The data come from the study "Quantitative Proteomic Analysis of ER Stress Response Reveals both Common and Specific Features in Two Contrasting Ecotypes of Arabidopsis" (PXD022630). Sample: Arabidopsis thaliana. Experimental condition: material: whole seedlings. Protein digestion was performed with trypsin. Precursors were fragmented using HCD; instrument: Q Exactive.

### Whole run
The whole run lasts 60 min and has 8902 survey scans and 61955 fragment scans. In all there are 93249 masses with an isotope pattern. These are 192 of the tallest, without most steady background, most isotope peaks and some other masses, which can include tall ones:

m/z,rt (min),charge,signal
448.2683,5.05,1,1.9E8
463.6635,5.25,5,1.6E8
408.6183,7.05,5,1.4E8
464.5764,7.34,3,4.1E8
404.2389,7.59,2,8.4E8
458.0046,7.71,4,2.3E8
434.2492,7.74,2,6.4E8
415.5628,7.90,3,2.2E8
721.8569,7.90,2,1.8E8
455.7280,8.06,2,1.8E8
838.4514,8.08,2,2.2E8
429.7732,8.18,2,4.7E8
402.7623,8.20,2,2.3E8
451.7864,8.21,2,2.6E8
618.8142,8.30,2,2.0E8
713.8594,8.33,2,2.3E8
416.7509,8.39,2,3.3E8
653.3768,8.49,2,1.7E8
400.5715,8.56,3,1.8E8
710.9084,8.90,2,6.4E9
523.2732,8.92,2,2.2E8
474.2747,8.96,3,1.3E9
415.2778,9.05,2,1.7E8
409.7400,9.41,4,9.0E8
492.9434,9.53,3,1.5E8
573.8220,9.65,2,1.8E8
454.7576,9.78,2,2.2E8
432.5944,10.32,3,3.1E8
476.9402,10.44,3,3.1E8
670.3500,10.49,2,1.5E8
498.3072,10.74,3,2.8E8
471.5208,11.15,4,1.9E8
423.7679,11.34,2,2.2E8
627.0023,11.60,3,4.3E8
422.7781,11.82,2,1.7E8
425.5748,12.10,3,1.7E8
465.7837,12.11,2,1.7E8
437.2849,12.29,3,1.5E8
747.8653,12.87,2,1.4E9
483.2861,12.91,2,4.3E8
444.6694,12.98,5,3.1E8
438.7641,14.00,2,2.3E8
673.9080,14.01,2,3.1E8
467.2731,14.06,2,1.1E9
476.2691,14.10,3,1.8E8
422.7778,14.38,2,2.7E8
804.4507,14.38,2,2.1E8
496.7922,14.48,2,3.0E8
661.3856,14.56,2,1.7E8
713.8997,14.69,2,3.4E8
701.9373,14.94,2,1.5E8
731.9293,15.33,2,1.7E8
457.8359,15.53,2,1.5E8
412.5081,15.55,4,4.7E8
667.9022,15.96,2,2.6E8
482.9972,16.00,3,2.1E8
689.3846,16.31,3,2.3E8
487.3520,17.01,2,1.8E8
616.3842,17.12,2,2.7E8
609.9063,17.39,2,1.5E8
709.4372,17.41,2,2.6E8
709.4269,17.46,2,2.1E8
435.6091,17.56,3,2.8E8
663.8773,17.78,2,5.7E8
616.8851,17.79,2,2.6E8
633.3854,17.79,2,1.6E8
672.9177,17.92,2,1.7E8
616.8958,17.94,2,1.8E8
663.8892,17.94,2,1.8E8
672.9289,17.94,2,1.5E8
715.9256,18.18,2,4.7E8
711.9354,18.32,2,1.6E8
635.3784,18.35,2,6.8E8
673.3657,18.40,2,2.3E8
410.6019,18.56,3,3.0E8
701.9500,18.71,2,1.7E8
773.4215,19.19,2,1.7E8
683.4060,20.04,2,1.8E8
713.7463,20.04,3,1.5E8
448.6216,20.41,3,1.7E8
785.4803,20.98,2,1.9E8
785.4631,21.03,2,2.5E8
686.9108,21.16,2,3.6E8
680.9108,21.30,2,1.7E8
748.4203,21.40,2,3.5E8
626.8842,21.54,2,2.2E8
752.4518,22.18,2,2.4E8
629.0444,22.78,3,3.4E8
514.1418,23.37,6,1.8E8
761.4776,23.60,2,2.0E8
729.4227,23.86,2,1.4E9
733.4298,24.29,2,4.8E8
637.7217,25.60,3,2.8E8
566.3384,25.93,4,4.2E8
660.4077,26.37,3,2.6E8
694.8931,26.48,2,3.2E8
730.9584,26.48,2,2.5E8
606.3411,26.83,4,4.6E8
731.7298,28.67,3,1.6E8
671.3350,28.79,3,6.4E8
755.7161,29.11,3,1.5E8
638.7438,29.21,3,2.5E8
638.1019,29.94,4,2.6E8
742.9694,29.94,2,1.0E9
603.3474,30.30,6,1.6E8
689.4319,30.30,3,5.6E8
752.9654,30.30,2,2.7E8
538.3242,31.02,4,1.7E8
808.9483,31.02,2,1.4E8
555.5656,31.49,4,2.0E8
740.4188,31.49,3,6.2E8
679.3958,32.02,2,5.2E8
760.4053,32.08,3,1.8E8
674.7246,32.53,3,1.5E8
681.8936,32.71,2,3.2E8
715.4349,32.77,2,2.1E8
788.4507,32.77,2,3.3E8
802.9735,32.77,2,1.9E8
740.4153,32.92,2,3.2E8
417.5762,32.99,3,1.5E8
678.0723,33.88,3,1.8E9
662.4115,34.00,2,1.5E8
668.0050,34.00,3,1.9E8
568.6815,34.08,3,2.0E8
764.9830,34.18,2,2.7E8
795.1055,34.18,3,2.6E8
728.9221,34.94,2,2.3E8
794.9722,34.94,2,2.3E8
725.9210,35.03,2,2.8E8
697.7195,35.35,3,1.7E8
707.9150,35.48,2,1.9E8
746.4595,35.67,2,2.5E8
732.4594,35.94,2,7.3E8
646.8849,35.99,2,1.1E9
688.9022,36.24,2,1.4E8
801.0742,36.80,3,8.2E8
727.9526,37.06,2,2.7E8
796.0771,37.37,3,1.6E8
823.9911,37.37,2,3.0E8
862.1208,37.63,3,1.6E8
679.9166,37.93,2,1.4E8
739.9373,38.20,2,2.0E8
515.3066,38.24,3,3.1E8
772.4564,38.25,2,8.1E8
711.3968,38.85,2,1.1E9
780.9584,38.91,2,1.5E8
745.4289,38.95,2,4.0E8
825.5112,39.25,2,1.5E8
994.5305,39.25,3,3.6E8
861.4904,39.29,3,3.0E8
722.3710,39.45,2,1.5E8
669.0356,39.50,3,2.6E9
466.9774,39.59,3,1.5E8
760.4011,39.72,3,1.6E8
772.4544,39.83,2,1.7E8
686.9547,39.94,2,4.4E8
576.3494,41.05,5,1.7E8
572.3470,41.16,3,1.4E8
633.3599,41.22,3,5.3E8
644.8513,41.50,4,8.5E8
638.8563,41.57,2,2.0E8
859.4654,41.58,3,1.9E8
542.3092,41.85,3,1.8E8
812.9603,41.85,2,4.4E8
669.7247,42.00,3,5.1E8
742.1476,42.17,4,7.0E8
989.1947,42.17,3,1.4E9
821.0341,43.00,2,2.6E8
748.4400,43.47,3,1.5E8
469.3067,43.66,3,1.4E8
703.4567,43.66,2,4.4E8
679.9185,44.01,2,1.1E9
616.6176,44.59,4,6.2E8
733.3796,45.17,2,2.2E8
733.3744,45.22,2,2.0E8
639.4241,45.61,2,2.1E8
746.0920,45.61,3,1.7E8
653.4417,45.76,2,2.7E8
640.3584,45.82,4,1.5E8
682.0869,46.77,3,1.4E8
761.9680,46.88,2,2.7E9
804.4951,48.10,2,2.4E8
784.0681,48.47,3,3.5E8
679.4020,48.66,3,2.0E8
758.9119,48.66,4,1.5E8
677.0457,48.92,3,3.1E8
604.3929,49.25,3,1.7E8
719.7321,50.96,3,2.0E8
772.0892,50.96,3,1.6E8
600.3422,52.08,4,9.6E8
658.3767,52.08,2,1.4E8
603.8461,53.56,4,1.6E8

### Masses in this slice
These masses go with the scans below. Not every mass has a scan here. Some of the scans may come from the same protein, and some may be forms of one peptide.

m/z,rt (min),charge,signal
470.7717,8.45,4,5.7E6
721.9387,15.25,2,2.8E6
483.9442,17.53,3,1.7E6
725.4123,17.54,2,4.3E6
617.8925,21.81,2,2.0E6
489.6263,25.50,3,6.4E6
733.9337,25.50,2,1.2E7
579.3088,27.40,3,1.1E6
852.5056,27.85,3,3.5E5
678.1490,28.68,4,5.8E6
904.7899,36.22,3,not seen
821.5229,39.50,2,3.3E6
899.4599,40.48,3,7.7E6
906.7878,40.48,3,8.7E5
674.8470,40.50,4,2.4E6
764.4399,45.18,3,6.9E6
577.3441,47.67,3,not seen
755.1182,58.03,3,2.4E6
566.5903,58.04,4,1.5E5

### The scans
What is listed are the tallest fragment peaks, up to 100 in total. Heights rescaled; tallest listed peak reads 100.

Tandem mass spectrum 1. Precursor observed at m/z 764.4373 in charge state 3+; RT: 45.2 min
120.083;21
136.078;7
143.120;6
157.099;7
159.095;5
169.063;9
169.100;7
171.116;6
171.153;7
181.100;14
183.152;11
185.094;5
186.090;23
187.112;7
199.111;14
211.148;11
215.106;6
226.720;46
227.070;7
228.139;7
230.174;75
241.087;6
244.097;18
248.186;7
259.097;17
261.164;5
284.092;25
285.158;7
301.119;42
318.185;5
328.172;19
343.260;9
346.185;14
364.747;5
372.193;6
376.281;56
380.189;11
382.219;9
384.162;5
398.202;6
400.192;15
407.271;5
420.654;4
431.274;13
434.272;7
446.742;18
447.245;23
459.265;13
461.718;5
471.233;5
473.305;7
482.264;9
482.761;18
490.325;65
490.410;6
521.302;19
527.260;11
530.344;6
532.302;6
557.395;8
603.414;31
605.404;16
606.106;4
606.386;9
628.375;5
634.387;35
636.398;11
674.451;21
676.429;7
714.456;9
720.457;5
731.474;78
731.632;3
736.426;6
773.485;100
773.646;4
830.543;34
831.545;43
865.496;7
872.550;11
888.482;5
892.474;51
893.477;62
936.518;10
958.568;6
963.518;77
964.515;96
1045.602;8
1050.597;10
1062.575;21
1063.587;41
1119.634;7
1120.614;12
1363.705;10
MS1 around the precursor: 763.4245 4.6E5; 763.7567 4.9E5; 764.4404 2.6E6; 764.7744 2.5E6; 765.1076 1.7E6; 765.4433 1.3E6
Candidates, best first:
1) [TMT6plex]-GFSIEEAVGQDVVGALNK[TMT6plex] (confidence 99%)
Source protein: Hexokinase-1 (HXK1, Q42525)
Peaks accounted for: 120.083 is imm F, 228.139 is AVG internal, 230.174 is intact tag, 285.158 is VGQ internal, 301.119 is GQD internal, 376.281 is y1, 400.192 is VGQD internal, 434.272 is b2, 473.305 is y2-NH3, 490.325 is y2, 521.302 is b3, 603.414 is y3, 606.386 is a4, 634.387 is b4, 674.451 is y4, 714.456 is y5-NH3, 731.474 is y5, 830.543 is y6, 892.474 is b6, 963.518 is b7, 1062.575 is b8

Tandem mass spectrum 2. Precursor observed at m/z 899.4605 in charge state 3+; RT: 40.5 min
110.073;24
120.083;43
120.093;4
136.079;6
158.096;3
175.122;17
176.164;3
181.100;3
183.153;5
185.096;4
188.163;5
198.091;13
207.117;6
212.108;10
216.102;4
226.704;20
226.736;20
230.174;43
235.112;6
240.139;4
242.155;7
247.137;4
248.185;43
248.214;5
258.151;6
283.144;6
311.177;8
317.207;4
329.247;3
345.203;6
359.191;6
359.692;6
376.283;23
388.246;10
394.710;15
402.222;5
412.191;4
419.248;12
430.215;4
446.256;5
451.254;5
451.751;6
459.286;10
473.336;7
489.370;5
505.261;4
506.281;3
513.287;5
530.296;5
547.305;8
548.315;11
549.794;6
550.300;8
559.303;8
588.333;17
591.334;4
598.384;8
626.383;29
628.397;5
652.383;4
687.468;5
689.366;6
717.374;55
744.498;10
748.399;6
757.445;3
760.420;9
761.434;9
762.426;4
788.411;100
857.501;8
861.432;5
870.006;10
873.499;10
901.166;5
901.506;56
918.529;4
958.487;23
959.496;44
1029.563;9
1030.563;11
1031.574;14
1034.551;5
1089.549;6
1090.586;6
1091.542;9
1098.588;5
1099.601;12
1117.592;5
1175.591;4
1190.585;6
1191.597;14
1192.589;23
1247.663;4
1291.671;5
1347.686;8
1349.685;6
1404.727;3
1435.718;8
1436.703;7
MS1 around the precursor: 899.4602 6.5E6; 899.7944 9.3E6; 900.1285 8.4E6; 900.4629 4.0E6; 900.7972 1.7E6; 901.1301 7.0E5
Candidates, best first:
1) [TMT6plex]-SAAEEALQSFSGVTMPNAEQPFR (confidence 99%)
Source protein: Polyadenylate-binding protein RBP47A (RBP47A, F4I3B3)
Peaks accounted for: 120.083 is imm F, 158.096 is y1-NH3, 175.122 is y1, 230.174 is intact tag, 240.139 is GVT-H2O internal, 258.151 is GVT internal, 283.144 is PNA internal, 317.207 is b1, 388.246 is b2, 402.222 is y3-NH3, 412.191 is PNAE internal, 419.248 is y3, 459.286 is b3, 547.305 is y4, 588.333 is b4, 717.374 is b5, 760.420 is a6, 788.411 is b6, 861.432 is y7, 873.499 is a7, 901.506 is b7, 958.487 is y8, 1029.563 is b8, 1030.563 is b8+i, 1031.574 is b8+2i, 1089.549 is y9, 1098.588 is b9-H2O, 1190.585 is y10

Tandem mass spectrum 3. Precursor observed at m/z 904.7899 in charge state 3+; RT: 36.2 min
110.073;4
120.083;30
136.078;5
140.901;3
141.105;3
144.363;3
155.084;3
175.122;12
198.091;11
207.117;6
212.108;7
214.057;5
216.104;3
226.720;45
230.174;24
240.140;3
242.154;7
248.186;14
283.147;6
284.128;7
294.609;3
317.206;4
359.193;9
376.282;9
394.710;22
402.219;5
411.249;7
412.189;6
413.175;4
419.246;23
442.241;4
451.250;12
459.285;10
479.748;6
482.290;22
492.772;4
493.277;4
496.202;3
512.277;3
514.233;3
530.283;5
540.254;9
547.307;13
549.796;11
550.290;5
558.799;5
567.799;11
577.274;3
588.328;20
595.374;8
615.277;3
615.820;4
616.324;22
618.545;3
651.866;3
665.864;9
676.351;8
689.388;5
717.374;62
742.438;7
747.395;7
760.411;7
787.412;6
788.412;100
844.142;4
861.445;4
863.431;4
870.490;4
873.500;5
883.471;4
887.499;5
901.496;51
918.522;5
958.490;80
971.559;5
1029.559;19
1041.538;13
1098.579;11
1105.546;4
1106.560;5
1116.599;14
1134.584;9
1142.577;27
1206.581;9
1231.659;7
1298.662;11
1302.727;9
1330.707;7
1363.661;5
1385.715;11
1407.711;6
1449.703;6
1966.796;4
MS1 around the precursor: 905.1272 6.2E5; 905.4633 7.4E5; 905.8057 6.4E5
Against scan 2, this peptide measures about 15.99 Da heavier. The peaks in common include scan 2's b6, b7, b8, y1, y3, y4, y7 and y8. Moved by the same mass: that scan's y10 to 1206.581.
Candidates, best first:
1) [TMT6plex]-SAAEEALQSFSGVTM[Oxidation]PNAEQPFR (confidence 99%)
Source protein: Polyadenylate-binding protein RBP47A (RBP47A, F4I3B3)
Peaks accounted for: 120.083 is imm F, 175.122 is y1, 198.091 is QS-H2O internal, 212.108 is PN internal, 216.104 is QS internal, 230.174 is intact tag, 242.154 is LQ internal, 283.147 is PNA internal, 317.206 is b1, 402.219 is y3-NH3, 412.189 is PNAE internal, 419.246 is y3, 442.241 is EALQ internal, 459.285 is b3, 479.748 is y8²⁺, 530.283 is y4-NH3, 540.254 is PNAEQ internal, 547.307 is y4, 588.328 is b4, 676.351 is y5, 689.388 is a5, 717.374 is b5, 747.395 is y6, 760.411 is a6, 788.412 is b6, 861.445 is y7, 873.500 is a7, 901.496 is b7, 958.490 is y8, 1029.559 is b8, 1041.538 is y9-CH4SO, 1098.579 is b9-H2O, 1116.599 is b9, 1142.577 is y10-CH4SO, 1206.581 is y10, 1298.662 is y12-CH4SO, 1385.715 is y13-CH4SO, 1407.711 is b12, 1449.703 is y13

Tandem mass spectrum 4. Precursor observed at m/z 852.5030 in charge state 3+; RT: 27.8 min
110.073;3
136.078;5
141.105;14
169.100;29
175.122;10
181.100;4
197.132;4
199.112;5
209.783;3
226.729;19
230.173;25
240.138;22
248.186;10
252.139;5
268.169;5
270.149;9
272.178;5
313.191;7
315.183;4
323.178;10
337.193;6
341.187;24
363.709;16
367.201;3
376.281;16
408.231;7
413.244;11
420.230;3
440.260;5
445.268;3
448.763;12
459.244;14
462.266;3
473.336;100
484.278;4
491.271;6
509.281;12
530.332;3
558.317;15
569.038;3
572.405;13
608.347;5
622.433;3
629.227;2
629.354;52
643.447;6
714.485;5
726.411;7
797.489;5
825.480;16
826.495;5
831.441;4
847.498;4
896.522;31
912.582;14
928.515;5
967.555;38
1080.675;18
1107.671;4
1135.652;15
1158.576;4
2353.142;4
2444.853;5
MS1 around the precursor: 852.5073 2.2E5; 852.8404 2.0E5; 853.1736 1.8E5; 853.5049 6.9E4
Candidates, best first:
1) [TMT6plex]-GGDVAPVAAPAPAATPAPTAAVPK[TMT6plex] (confidence 99%)
Source protein: Ribosomal protein L19 (AXX17_At1g01940, A0A178WAH0)
Peaks accounted for: 141.105 is AP-CO internal, 169.100 is AP internal, 181.100 is TP-H2O internal, 197.132 is PV internal, 199.112 is TP internal, 230.173 is intact tag, 240.138 is AAP internal, 252.139 is ATP-H2O internal, 268.169 is VAP internal, 270.149 is ATP internal, 337.193 is APAP internal, 341.187 is PAAT internal, 367.201 is TPAP internal, 376.281 is y1, 408.231 is PAPAA internal, 440.260 is PTAAV internal, 459.244 is b3, 473.336 is y2, 509.281 is PAPAAT internal, 558.317 is b4, 572.405 is y3, 629.354 is b5, 643.447 is y4, 714.485 is y5, 726.411 is b6, 797.489 is a7, 825.480 is b7, 826.495 is b7+i, 896.522 is b8, 912.582 is y7, 967.555 is b9, 1080.675 is y9, 1135.652 is b11

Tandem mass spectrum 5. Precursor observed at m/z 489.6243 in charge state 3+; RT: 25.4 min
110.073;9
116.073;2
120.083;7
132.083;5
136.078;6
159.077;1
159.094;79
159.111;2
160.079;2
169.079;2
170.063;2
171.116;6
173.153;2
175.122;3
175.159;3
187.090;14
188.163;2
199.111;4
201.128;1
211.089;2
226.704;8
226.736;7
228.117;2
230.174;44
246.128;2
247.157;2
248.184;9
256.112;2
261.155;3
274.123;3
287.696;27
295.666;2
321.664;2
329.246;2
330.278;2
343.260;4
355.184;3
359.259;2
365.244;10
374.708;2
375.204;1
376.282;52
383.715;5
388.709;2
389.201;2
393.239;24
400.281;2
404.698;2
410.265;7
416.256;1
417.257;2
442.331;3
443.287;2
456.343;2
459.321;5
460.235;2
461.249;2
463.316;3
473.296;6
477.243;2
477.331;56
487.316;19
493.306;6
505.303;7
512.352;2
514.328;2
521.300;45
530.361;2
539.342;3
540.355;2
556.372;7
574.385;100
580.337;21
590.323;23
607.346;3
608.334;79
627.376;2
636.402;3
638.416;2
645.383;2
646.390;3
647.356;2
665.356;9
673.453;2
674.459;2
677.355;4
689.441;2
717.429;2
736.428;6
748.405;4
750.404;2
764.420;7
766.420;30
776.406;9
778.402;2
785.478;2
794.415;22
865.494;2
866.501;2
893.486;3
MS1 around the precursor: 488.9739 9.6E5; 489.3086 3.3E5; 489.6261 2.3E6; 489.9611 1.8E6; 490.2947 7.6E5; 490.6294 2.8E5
Candidates, best first:
1) [TMT6plex]-YQSWVPTK[TMT6plex] (confidence 99%)
Source protein: Probable NADH dehydrogenase [ubiquinone] 1 alpha subcomplex subunit 12 (At3g03100, Q9M9M9)
Peaks accounted for: 136.078 is imm Y, 159.094 is imm W, 171.116 is PT-CO internal, 199.111 is PT internal, 230.174 is intact tag, 246.128 is SW-CO internal, 256.112 is SW-H2O internal, 274.123 is SW internal, 287.696 is y3²⁺, 365.244 is a1, 376.282 is y1, 393.239 is b1, 459.321 is y2-H2O, 477.331 is y2, 493.306 is a2, 521.300 is b2, 556.372 is y3-H2O, 574.385 is y3, 580.337 is a3, 590.323 is b3-H2O, 608.334 is b3, 673.453 is y4, 766.420 is a4, 776.406 is b4-H2O, 794.415 is b4, 865.494 is a5, 866.501 is a5+i, 893.486 is b5

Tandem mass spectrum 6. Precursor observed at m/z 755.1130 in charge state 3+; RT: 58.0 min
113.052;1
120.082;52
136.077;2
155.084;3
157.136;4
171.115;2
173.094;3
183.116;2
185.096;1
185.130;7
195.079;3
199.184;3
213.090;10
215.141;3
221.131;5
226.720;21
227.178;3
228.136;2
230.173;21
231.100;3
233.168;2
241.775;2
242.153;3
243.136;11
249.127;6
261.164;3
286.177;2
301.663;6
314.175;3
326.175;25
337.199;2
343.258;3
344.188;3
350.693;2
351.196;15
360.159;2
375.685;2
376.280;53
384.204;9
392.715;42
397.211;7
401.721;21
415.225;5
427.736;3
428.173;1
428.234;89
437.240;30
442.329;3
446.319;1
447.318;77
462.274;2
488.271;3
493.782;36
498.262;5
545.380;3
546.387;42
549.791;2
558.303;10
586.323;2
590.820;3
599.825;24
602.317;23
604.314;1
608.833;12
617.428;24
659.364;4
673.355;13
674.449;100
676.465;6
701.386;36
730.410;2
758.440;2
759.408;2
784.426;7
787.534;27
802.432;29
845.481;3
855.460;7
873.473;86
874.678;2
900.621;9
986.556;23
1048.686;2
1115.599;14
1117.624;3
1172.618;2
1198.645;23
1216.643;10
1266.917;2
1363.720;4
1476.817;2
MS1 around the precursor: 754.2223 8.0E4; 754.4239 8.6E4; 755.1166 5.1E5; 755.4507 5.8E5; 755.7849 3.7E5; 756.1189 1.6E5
Candidates, best first:
1) [TMT6plex]-GSNNVTALETFLLGAVAK[TMT6plex] (confidence 99%)
Source protein: Peroxisomal nicotinamide adenine dinucleotide carrier (PXN, O04200)
Peaks accounted for: 120.082 is imm F, 155.084 is TA-H2O internal, 157.136 is AL-CO internal, 171.115 is LG internal, 173.094 is TA internal, 185.130 is AL internal, 199.184 is LL-CO internal, 213.090 is ET-H2O internal, 215.141 is LE-CO internal, 221.131 is TF-CO internal, 227.178 is LL internal, 228.136 is GAV internal, 230.173 is intact tag, 231.100 is ET internal, 233.168 is FL-CO internal, 242.153 is LGA internal, 243.136 is LE internal, 249.127 is TF internal, 261.164 is FL internal, 286.177 is TAL internal, 314.175 is ALE internal, 326.175 is LET-H2O internal, 344.188 is LET internal, 376.280 is y1, 415.225 is TALE internal, 447.318 is y2, 488.271 is b3, 546.387 is y3, 602.317 is b4, 617.428 is y4, 674.449 is y5, 701.386 is b5, 784.426 is b6-H2O, 787.534 is y6, 802.432 is b6, 845.481 is a7, 855.460 is b7-H2O, 873.473 is b7, 900.621 is y7, 986.556 is b8, 1115.599 is b9, 1198.645 is b10-H2O, 1216.643 is b10, 1363.720 is b11, 1476.817 is b12

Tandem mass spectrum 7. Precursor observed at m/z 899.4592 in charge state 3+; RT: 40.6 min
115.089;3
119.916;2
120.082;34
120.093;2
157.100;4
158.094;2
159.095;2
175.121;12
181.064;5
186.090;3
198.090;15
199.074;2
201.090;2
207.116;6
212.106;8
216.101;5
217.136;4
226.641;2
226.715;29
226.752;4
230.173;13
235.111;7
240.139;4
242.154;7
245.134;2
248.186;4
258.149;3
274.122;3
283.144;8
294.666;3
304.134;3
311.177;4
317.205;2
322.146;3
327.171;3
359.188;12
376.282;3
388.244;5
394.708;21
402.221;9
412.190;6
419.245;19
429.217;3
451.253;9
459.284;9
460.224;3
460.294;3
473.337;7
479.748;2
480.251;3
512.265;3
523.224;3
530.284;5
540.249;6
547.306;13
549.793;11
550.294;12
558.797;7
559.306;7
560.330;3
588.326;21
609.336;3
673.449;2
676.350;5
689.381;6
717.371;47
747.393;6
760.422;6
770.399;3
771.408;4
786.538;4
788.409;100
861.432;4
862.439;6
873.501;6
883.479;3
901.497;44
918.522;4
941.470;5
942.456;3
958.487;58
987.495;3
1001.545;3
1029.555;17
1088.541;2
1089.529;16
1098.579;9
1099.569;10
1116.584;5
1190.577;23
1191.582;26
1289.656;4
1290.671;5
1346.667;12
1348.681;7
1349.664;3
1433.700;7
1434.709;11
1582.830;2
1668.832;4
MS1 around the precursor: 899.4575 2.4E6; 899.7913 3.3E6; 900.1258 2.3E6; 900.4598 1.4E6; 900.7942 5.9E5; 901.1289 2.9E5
The same precursor as scan 2 and at about the same time. Shared peaks include scan 2's b8, y1, y3, y4, y7, y8, y9 and y10.
Candidates, best first:
1) [TMT6plex]-SAAEEALQSFSGVTMPNAEQPFR (confidence 99%)
Source protein: Polyadenylate-binding protein RBP47A (RBP47A, F4I3B3)
Peaks accounted for: 120.082 is imm F, 157.100 is GV internal, 158.094 is y1-NH3, 175.121 is y1, 186.090 is NA internal, 198.090 is QS-H2O internal, 201.090 is AE internal, 207.116 is SF-CO internal, 212.106 is PN internal, 216.101 is QS internal, 217.136 is PF-CO internal, 230.173 is intact tag, 235.111 is SF internal, 240.139 is GVT-H2O internal, 242.154 is LQ internal, 245.134 is PF internal, 258.149 is GVT internal, 283.144 is PNA internal, 304.134 is SFS-H2O internal, 317.205 is b1, 322.146 is SFS internal, 388.244 is b2, 402.221 is y3-NH3, 412.190 is PNAE internal, 419.245 is y3, 429.217 is VTMP internal, 459.284 is b3, 460.294 is b3+i, 479.748 is y8²⁺, 480.251 is y8²⁺+i, 530.284 is y4-NH3, 540.249 is PNAEQ internal, 547.306 is y4, 560.330 is a4, 588.326 is b4, 676.350 is y5, 689.381 is a5, 717.371 is b5, 747.393 is y6, 760.422 is a6, 770.399 is b6-H2O, 788.409 is b6, 861.432 is y7, 873.501 is a7, 883.479 is b7-H2O, 901.497 is b7, 941.470 is y8-NH3, 958.487 is y8, 1029.555 is b8, 1089.529 is y9, 1098.579 is b9-H2O, 1099.569 is b9-NH3, 1116.584 is b9, 1190.577 is y10, 1191.582 is y10+i, 1289.656 is y11, 1290.671 is y11+i, 1346.667 is y12, 1348.681 is p²⁺, 1433.700 is y13, 1434.709 is y13+i

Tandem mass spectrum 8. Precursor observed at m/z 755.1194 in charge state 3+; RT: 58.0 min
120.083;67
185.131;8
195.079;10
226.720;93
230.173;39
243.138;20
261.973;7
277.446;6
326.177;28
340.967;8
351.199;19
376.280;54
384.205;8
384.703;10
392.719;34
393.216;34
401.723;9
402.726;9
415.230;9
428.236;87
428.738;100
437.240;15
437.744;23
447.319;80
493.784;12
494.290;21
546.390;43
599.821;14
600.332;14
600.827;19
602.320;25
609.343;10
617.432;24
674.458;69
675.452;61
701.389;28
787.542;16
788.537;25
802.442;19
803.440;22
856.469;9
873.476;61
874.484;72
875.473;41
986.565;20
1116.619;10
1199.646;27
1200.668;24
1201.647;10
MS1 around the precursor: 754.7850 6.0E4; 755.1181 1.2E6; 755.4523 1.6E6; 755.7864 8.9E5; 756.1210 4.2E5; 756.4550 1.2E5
Same precursor as scan 6 and at about the same time. Recurring here: that scan's b7, b8, y1, y2, y3, y4, y5 and y6.
Candidates, best first:
1) [TMT6plex]-GSNNVTALETFLLGAVAK[TMT6plex] (confidence 99%)
Source protein: Peroxisomal nicotinamide adenine dinucleotide carrier (PXN, O04200)
Peaks accounted for: 120.083 is imm F, 230.173 is intact tag, 376.280 is y1, 415.230 is TALE internal, 447.319 is y2, 546.390 is y3, 602.320 is b4, 617.432 is y4, 674.458 is y5, 675.452 is y5+i, 701.389 is b5, 787.542 is y6, 802.442 is b6, 873.476 is b7, 986.565 is b8, 1199.646 is b10-NH3, 1200.668 is b10-NH3+i

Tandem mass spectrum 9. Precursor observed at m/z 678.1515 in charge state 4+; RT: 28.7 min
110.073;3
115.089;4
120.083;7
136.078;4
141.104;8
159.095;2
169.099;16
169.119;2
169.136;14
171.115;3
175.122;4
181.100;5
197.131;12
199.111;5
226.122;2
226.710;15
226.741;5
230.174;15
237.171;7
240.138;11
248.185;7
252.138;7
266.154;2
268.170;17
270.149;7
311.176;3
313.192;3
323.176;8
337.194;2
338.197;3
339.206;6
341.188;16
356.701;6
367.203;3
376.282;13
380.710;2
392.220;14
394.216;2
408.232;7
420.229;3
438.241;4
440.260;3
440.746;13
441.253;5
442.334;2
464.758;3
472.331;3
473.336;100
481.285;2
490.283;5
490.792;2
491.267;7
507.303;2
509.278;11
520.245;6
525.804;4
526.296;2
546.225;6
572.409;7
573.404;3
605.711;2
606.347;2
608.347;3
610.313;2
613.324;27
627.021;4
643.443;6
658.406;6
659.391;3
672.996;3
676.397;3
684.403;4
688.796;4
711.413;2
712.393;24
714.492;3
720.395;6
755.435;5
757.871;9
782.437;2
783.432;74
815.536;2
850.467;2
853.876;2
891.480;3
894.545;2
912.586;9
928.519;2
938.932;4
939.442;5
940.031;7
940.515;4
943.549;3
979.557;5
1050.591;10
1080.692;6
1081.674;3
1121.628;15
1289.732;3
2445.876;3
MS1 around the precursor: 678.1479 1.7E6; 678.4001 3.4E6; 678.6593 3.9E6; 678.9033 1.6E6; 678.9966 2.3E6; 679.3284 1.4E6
Compared with scan 4, the neutral mass is about 154.09 Da heavier. Recurring here: that scan's y1, y2, y3, y4, y5, y7 and y9. Shifted by that mass: scan 4's b3 to 613.324 (b5 here), b4 to 712.393 (b6 here), b5 to 783.432 (b7 here), b7 to 979.557 (b9 here), b8 to 1050.591 (b10 here).
Candidates, best first:
1) [TMT6plex]-GPGGDVAPVAAPAPAATPAPTAAVPK[TMT6plex] (confidence 99%)
Source protein: Ribosomal protein L19 (AXX17_At1g01940, A0A178WAH0)
Peaks accounted for: 141.104 is AP-CO internal, 169.099 is AP internal, 169.136 is PV-CO internal, 171.115 is VA internal, 181.100 is TP-H2O internal, 197.131 is PV internal, 199.111 is TP internal, 230.174 is intact tag, 237.171 is y2²⁺, 240.138 is AAP internal, 252.138 is ATP-H2O internal, 266.154 is PAP internal, 268.170 is VAP internal, 270.149 is ATP internal, 311.176 is AAPA internal, 337.194 is APAP internal, 339.206 is APVA internal, 341.188 is PAAT internal, 367.203 is TPAP internal, 376.282 is y1, 408.232 is PAPAA internal, 438.241 is PAATP internal, 440.260 is PTAAV internal, 473.336 is y2, 507.303 is PVAAPA internal, 509.278 is PAPAAT internal, 572.409 is y3, 573.404 is y3+i, 613.324 is b5, 643.443 is y4, 684.403 is a6, 712.393 is b6, 714.492 is y5, 755.435 is a7, 783.432 is b7, 815.536 is y6, 912.586 is y7, 979.557 is b9, 1050.591 is b10, 1080.692 is y9, 1121.628 is b11, 1289.732 is b13

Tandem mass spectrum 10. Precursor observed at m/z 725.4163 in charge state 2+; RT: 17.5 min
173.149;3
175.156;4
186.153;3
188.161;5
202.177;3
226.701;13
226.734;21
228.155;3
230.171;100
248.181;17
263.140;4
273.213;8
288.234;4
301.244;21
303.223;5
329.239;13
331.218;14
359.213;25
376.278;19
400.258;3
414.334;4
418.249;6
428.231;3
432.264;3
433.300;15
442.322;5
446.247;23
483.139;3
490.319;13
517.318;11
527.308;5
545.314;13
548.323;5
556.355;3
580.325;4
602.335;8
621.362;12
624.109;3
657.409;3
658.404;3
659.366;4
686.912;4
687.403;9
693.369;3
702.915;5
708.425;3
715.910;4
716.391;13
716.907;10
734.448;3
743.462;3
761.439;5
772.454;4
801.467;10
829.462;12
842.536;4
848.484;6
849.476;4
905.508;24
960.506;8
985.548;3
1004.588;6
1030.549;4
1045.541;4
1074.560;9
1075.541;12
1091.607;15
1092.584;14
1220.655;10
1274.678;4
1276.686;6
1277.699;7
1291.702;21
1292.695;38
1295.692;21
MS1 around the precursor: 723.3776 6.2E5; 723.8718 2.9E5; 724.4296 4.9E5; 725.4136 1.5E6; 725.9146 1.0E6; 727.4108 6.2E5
Candidates, best first:
1) [TMT6plex]-ESVGGGLMNK[TMT6plex] (confidence 99%)
Source protein: ADP-ribosylation factor GTPase-activating protein AGD7 (AGD7, O80925)
Peaks accounted for: 230.171 is intact tag, 331.218 is a1, 359.213 is b1, 376.278 is y1, 418.249 is a2, 428.231 is b2-H2O, 446.247 is b2, 490.319 is y2, 517.318 is a3, 527.308 is b3-H2O, 545.314 is b3, 602.335 is b4, 621.362 is y3, 659.366 is b5, 716.391 is b6, 716.907 is p-NH3²⁺, 734.448 is y4, 801.467 is a7, 829.462 is b7, 848.484 is y6, 849.476 is y6+i, 905.508 is y7, 960.506 is b8, 1004.588 is y8, 1074.560 is b9, 1091.607 is y9

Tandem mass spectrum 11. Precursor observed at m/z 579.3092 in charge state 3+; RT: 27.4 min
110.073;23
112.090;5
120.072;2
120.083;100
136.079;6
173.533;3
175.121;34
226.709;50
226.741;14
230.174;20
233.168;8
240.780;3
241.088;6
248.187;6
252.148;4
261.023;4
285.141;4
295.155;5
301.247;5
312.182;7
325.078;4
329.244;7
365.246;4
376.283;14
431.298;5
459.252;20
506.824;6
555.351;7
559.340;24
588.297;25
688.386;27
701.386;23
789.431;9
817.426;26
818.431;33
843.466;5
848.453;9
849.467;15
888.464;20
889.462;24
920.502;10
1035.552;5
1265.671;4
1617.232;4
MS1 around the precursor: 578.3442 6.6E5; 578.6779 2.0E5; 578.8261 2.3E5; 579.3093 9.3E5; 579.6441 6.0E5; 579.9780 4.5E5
Candidates, best first:
1) [TMT6plex]-VTEEEAFLEFHR (confidence 99%)
Source protein: Inactive terpenoid synthase 20, chloroplastic (TPS20, Q9FI27)
Peaks accounted for: 110.073 is imm H, 112.090 is imm R-NH3, 120.083 is imm F, 175.121 is y1, 230.174 is intact tag, 285.141 is FH internal, 295.155 is y2-NH3, 301.247 is a1, 312.182 is y2, 329.244 is b1, 459.252 is y3, 559.340 is b3, 588.297 is y4, 688.386 is b4, 701.386 is y5, 789.431 is a5, 817.426 is b5, 848.453 is y6, 888.464 is b6

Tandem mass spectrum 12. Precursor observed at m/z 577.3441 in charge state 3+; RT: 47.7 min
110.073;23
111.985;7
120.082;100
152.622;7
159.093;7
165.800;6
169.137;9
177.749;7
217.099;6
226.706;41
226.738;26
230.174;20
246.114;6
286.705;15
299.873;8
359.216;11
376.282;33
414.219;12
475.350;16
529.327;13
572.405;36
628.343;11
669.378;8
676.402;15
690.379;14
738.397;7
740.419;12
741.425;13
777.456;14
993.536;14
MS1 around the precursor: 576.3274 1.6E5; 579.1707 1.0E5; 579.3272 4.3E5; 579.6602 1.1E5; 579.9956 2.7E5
Candidates, best first:
1) [TMT6plex]-ELGFTFSFPVK[TMT6plex] (confidence 95%)
Source protein: Hexokinase-1 (HXK1, Q42525) (or a close relative)
Peaks accounted for: 120.082 is imm F, 230.174 is intact tag, 286.705 is y3²⁺, 359.216 is b1, 376.282 is y1, 475.350 is y2, 529.327 is b3, 572.405 is y3, 676.402 is b4, 777.456 is b5, 993.536 is b7-H2O

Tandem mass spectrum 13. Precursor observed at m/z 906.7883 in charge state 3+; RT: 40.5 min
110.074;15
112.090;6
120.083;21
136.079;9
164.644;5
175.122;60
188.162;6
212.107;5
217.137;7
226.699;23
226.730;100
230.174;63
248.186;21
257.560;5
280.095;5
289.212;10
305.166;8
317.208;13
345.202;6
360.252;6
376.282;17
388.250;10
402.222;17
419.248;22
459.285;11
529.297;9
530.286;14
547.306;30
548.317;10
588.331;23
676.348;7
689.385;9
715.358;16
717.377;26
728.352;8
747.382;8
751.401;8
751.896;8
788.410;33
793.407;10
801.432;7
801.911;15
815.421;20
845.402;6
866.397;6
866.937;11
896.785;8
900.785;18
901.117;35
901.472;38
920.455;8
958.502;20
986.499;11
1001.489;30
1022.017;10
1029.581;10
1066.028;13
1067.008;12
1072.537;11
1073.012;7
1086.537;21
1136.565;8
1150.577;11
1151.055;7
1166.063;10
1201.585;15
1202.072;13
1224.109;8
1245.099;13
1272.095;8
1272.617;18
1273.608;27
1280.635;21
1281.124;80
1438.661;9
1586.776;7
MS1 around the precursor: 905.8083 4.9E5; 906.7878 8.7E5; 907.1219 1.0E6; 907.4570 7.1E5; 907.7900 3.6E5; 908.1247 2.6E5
Candidates, best first: unassigned

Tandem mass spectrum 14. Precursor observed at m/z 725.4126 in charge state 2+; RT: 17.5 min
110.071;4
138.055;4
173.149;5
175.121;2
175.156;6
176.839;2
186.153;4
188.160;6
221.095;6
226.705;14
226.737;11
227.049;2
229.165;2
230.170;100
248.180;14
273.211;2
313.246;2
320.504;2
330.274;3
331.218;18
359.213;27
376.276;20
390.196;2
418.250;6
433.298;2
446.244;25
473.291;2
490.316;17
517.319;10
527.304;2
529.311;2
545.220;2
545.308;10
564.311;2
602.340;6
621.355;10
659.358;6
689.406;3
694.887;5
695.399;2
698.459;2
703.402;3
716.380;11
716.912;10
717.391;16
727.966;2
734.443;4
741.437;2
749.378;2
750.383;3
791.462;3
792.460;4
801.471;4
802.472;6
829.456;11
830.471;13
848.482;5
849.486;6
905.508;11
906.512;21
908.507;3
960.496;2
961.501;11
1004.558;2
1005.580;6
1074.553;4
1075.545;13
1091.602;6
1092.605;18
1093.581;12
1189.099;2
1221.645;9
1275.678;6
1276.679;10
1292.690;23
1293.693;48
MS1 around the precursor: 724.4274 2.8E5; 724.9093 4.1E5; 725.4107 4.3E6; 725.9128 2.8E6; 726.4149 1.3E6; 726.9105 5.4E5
Same precursor as scan 10 and at about the same time. Shared peaks include scan 10's b9, y1, y2, y3, y4, y6, y7 and y9.
Candidates, best first:
1) [TMT6plex]-ESVGGGLMNK[TMT6plex] (confidence 90%)
Source protein: ADP-ribosylation factor GTPase-activating protein AGD7 (AGD7, O80925)
Peaks accounted for: 230.170 is intact tag, 331.218 is a1, 359.213 is b1, 376.276 is y1, 418.250 is a2, 446.244 is b2, 473.291 is y2-NH3, 490.316 is y2, 517.319 is a3, 527.304 is b3-H2O, 545.308 is b3, 602.340 is b4, 621.355 is y3, 659.358 is b5, 716.380 is b6, 734.443 is y4, 791.462 is y5, 801.471 is a7, 829.456 is b7, 848.482 is y6, 905.508 is y7, 960.496 is b8, 1004.558 is y8, 1074.553 is b9, 1091.602 is y9

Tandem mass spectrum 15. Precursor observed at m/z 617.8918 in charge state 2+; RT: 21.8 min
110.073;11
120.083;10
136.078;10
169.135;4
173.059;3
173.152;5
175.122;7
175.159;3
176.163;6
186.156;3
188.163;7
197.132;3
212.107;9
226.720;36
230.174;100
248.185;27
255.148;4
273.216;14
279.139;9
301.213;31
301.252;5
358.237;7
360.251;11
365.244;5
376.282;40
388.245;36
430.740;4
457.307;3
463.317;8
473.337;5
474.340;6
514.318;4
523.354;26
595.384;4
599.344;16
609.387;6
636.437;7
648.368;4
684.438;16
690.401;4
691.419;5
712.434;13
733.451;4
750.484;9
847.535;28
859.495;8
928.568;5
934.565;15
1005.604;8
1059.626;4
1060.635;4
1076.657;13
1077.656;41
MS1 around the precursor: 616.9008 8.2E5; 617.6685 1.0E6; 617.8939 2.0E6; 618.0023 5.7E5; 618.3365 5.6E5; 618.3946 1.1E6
Candidates, best first:
1) [TMT6plex]-ASPNIFK[TMT6plex] (confidence 99%)
Source protein: UDP-glycosyltransferase 71B7 (UGT71B7, Q9LSY5)
Peaks accounted for: 120.083 is imm F, 212.107 is PN internal, 230.174 is intact tag, 273.216 is a1, 301.213 is b1, 360.251 is a2, 376.282 is y1, 388.245 is b2, 457.307 is a3, 523.354 is y2, 599.344 is b4, 609.387 is p-NH3²⁺, 636.437 is y3, 684.438 is a5, 712.434 is b5, 733.451 is y4-NH3, 750.484 is y4, 847.535 is y5, 859.495 is b6, 934.565 is y6

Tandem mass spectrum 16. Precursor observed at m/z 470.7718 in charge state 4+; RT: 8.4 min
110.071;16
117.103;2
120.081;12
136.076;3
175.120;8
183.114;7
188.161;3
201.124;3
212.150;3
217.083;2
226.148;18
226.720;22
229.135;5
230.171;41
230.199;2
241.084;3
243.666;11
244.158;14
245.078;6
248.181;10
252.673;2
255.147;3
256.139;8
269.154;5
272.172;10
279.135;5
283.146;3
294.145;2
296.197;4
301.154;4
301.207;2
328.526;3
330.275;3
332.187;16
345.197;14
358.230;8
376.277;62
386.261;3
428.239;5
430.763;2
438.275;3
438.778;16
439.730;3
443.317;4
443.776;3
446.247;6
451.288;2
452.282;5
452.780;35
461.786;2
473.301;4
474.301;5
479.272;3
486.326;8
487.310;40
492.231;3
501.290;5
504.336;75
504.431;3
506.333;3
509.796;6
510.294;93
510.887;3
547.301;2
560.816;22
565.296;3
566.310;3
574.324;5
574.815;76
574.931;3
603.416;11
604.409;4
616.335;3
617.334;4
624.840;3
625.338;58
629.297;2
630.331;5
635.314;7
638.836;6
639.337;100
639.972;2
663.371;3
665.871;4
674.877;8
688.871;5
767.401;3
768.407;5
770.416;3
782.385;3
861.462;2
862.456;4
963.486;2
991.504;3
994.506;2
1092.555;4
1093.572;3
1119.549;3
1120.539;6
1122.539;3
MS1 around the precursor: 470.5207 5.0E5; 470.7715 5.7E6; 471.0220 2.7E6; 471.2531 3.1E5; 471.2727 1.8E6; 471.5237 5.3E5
Candidates, best first:
1) [TMT6plex]-DTTK[TMT6plex]DEEVQK[TMT6plex] (confidence 90%)
Source protein: Hexokinase-1 (HXK1, Q42525)
Peaks accounted for: 217.083 is DE-CO internal, 230.171 is intact tag, 244.158 is y2-NH3²⁺, 245.078 is DE internal, 252.673 is y2²⁺, 345.197 is b1, 376.277 is y1, 428.239 is b2-H2O, 443.776 is b4-H2O²⁺, 446.247 is b2, 452.780 is b4²⁺, 473.301 is K[TMT6plex]D internal, 486.326 is y2-H2O, 487.310 is y2-NH3, 501.290 is b5-H2O²⁺, 504.336 is y2, 510.294 is b5²⁺, 574.815 is b6²⁺, 630.331 is b7-H2O²⁺, 639.337 is b7²⁺, 688.871 is b8²⁺

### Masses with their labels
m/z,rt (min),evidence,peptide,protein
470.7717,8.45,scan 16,[TMT6plex]-DTTK[TMT6plex]DEEVQK[TMT6plex],HXK1
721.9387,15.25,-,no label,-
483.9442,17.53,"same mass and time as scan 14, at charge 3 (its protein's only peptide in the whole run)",[TMT6plex]-ESVGGGLMNK[TMT6plex],AGD7 (rests on one peptide)
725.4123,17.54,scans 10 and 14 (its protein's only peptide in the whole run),[TMT6plex]-ESVGGGLMNK[TMT6plex],AGD7 (rests on one peptide)
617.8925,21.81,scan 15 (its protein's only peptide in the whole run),[TMT6plex]-ASPNIFK[TMT6plex],UGT71B7 (rests on one peptide)
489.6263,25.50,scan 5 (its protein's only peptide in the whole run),[TMT6plex]-YQSWVPTK[TMT6plex],At3g03100 (rests on one peptide)
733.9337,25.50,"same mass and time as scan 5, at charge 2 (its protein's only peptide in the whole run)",[TMT6plex]-YQSWVPTK[TMT6plex],At3g03100 (rests on one peptide)
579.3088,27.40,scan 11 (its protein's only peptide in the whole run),[TMT6plex]-VTEEEAFLEFHR,TPS20 (rests on one peptide)
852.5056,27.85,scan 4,[TMT6plex]-GGDVAPVAAPAPAATPAPTAAVPK[TMT6plex],Ribosomal protein L19 (A0A178WAH0)
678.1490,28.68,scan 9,[TMT6plex]-GPGGDVAPVAAPAPAATPAPTAAVPK[TMT6plex],Ribosomal protein L19 (A0A178WAH0)
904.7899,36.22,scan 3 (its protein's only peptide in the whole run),[TMT6plex]-SAAEEALQSFSGVTM[Oxidation]PNAEQPFR,RBP47A (rests on one peptide)
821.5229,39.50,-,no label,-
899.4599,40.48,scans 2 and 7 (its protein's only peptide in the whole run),[TMT6plex]-SAAEEALQSFSGVTMPNAEQPFR,RBP47A (rests on one peptide)
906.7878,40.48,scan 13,no label,-
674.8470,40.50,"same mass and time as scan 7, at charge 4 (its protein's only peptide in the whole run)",[TMT6plex]-SAAEEALQSFSGVTMPNAEQPFR,RBP47A (rests on one peptide)
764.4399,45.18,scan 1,[TMT6plex]-GFSIEEAVGQDVVGALNK[TMT6plex],HXK1
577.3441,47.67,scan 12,[TMT6plex]-ELGFTFSFPVK[TMT6plex],HXK1 (or a close relative)
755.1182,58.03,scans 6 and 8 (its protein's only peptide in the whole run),[TMT6plex]-GSNNVTALETFLLGAVAK[TMT6plex],PXN (rests on one peptide)
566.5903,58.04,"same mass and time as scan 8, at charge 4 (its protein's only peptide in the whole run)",[TMT6plex]-GSNNVTALETFLLGAVAK[TMT6plex],PXN (rests on one peptide)

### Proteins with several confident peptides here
- Scans 1, 12 and 16: 3 peptides of Hexokinase-1 (HXK1, Q42525). These scans cover residues 171-181, 196-213 and 424-433 of its 496 residues. 1 of the peptides could also come from a close relative.
- Scans 4 and 9: 2 peptides of Ribosomal protein L19 (AXX17_At1g01940, A0A178WAH0). These scans cover residues 184-209 of its 214 residues.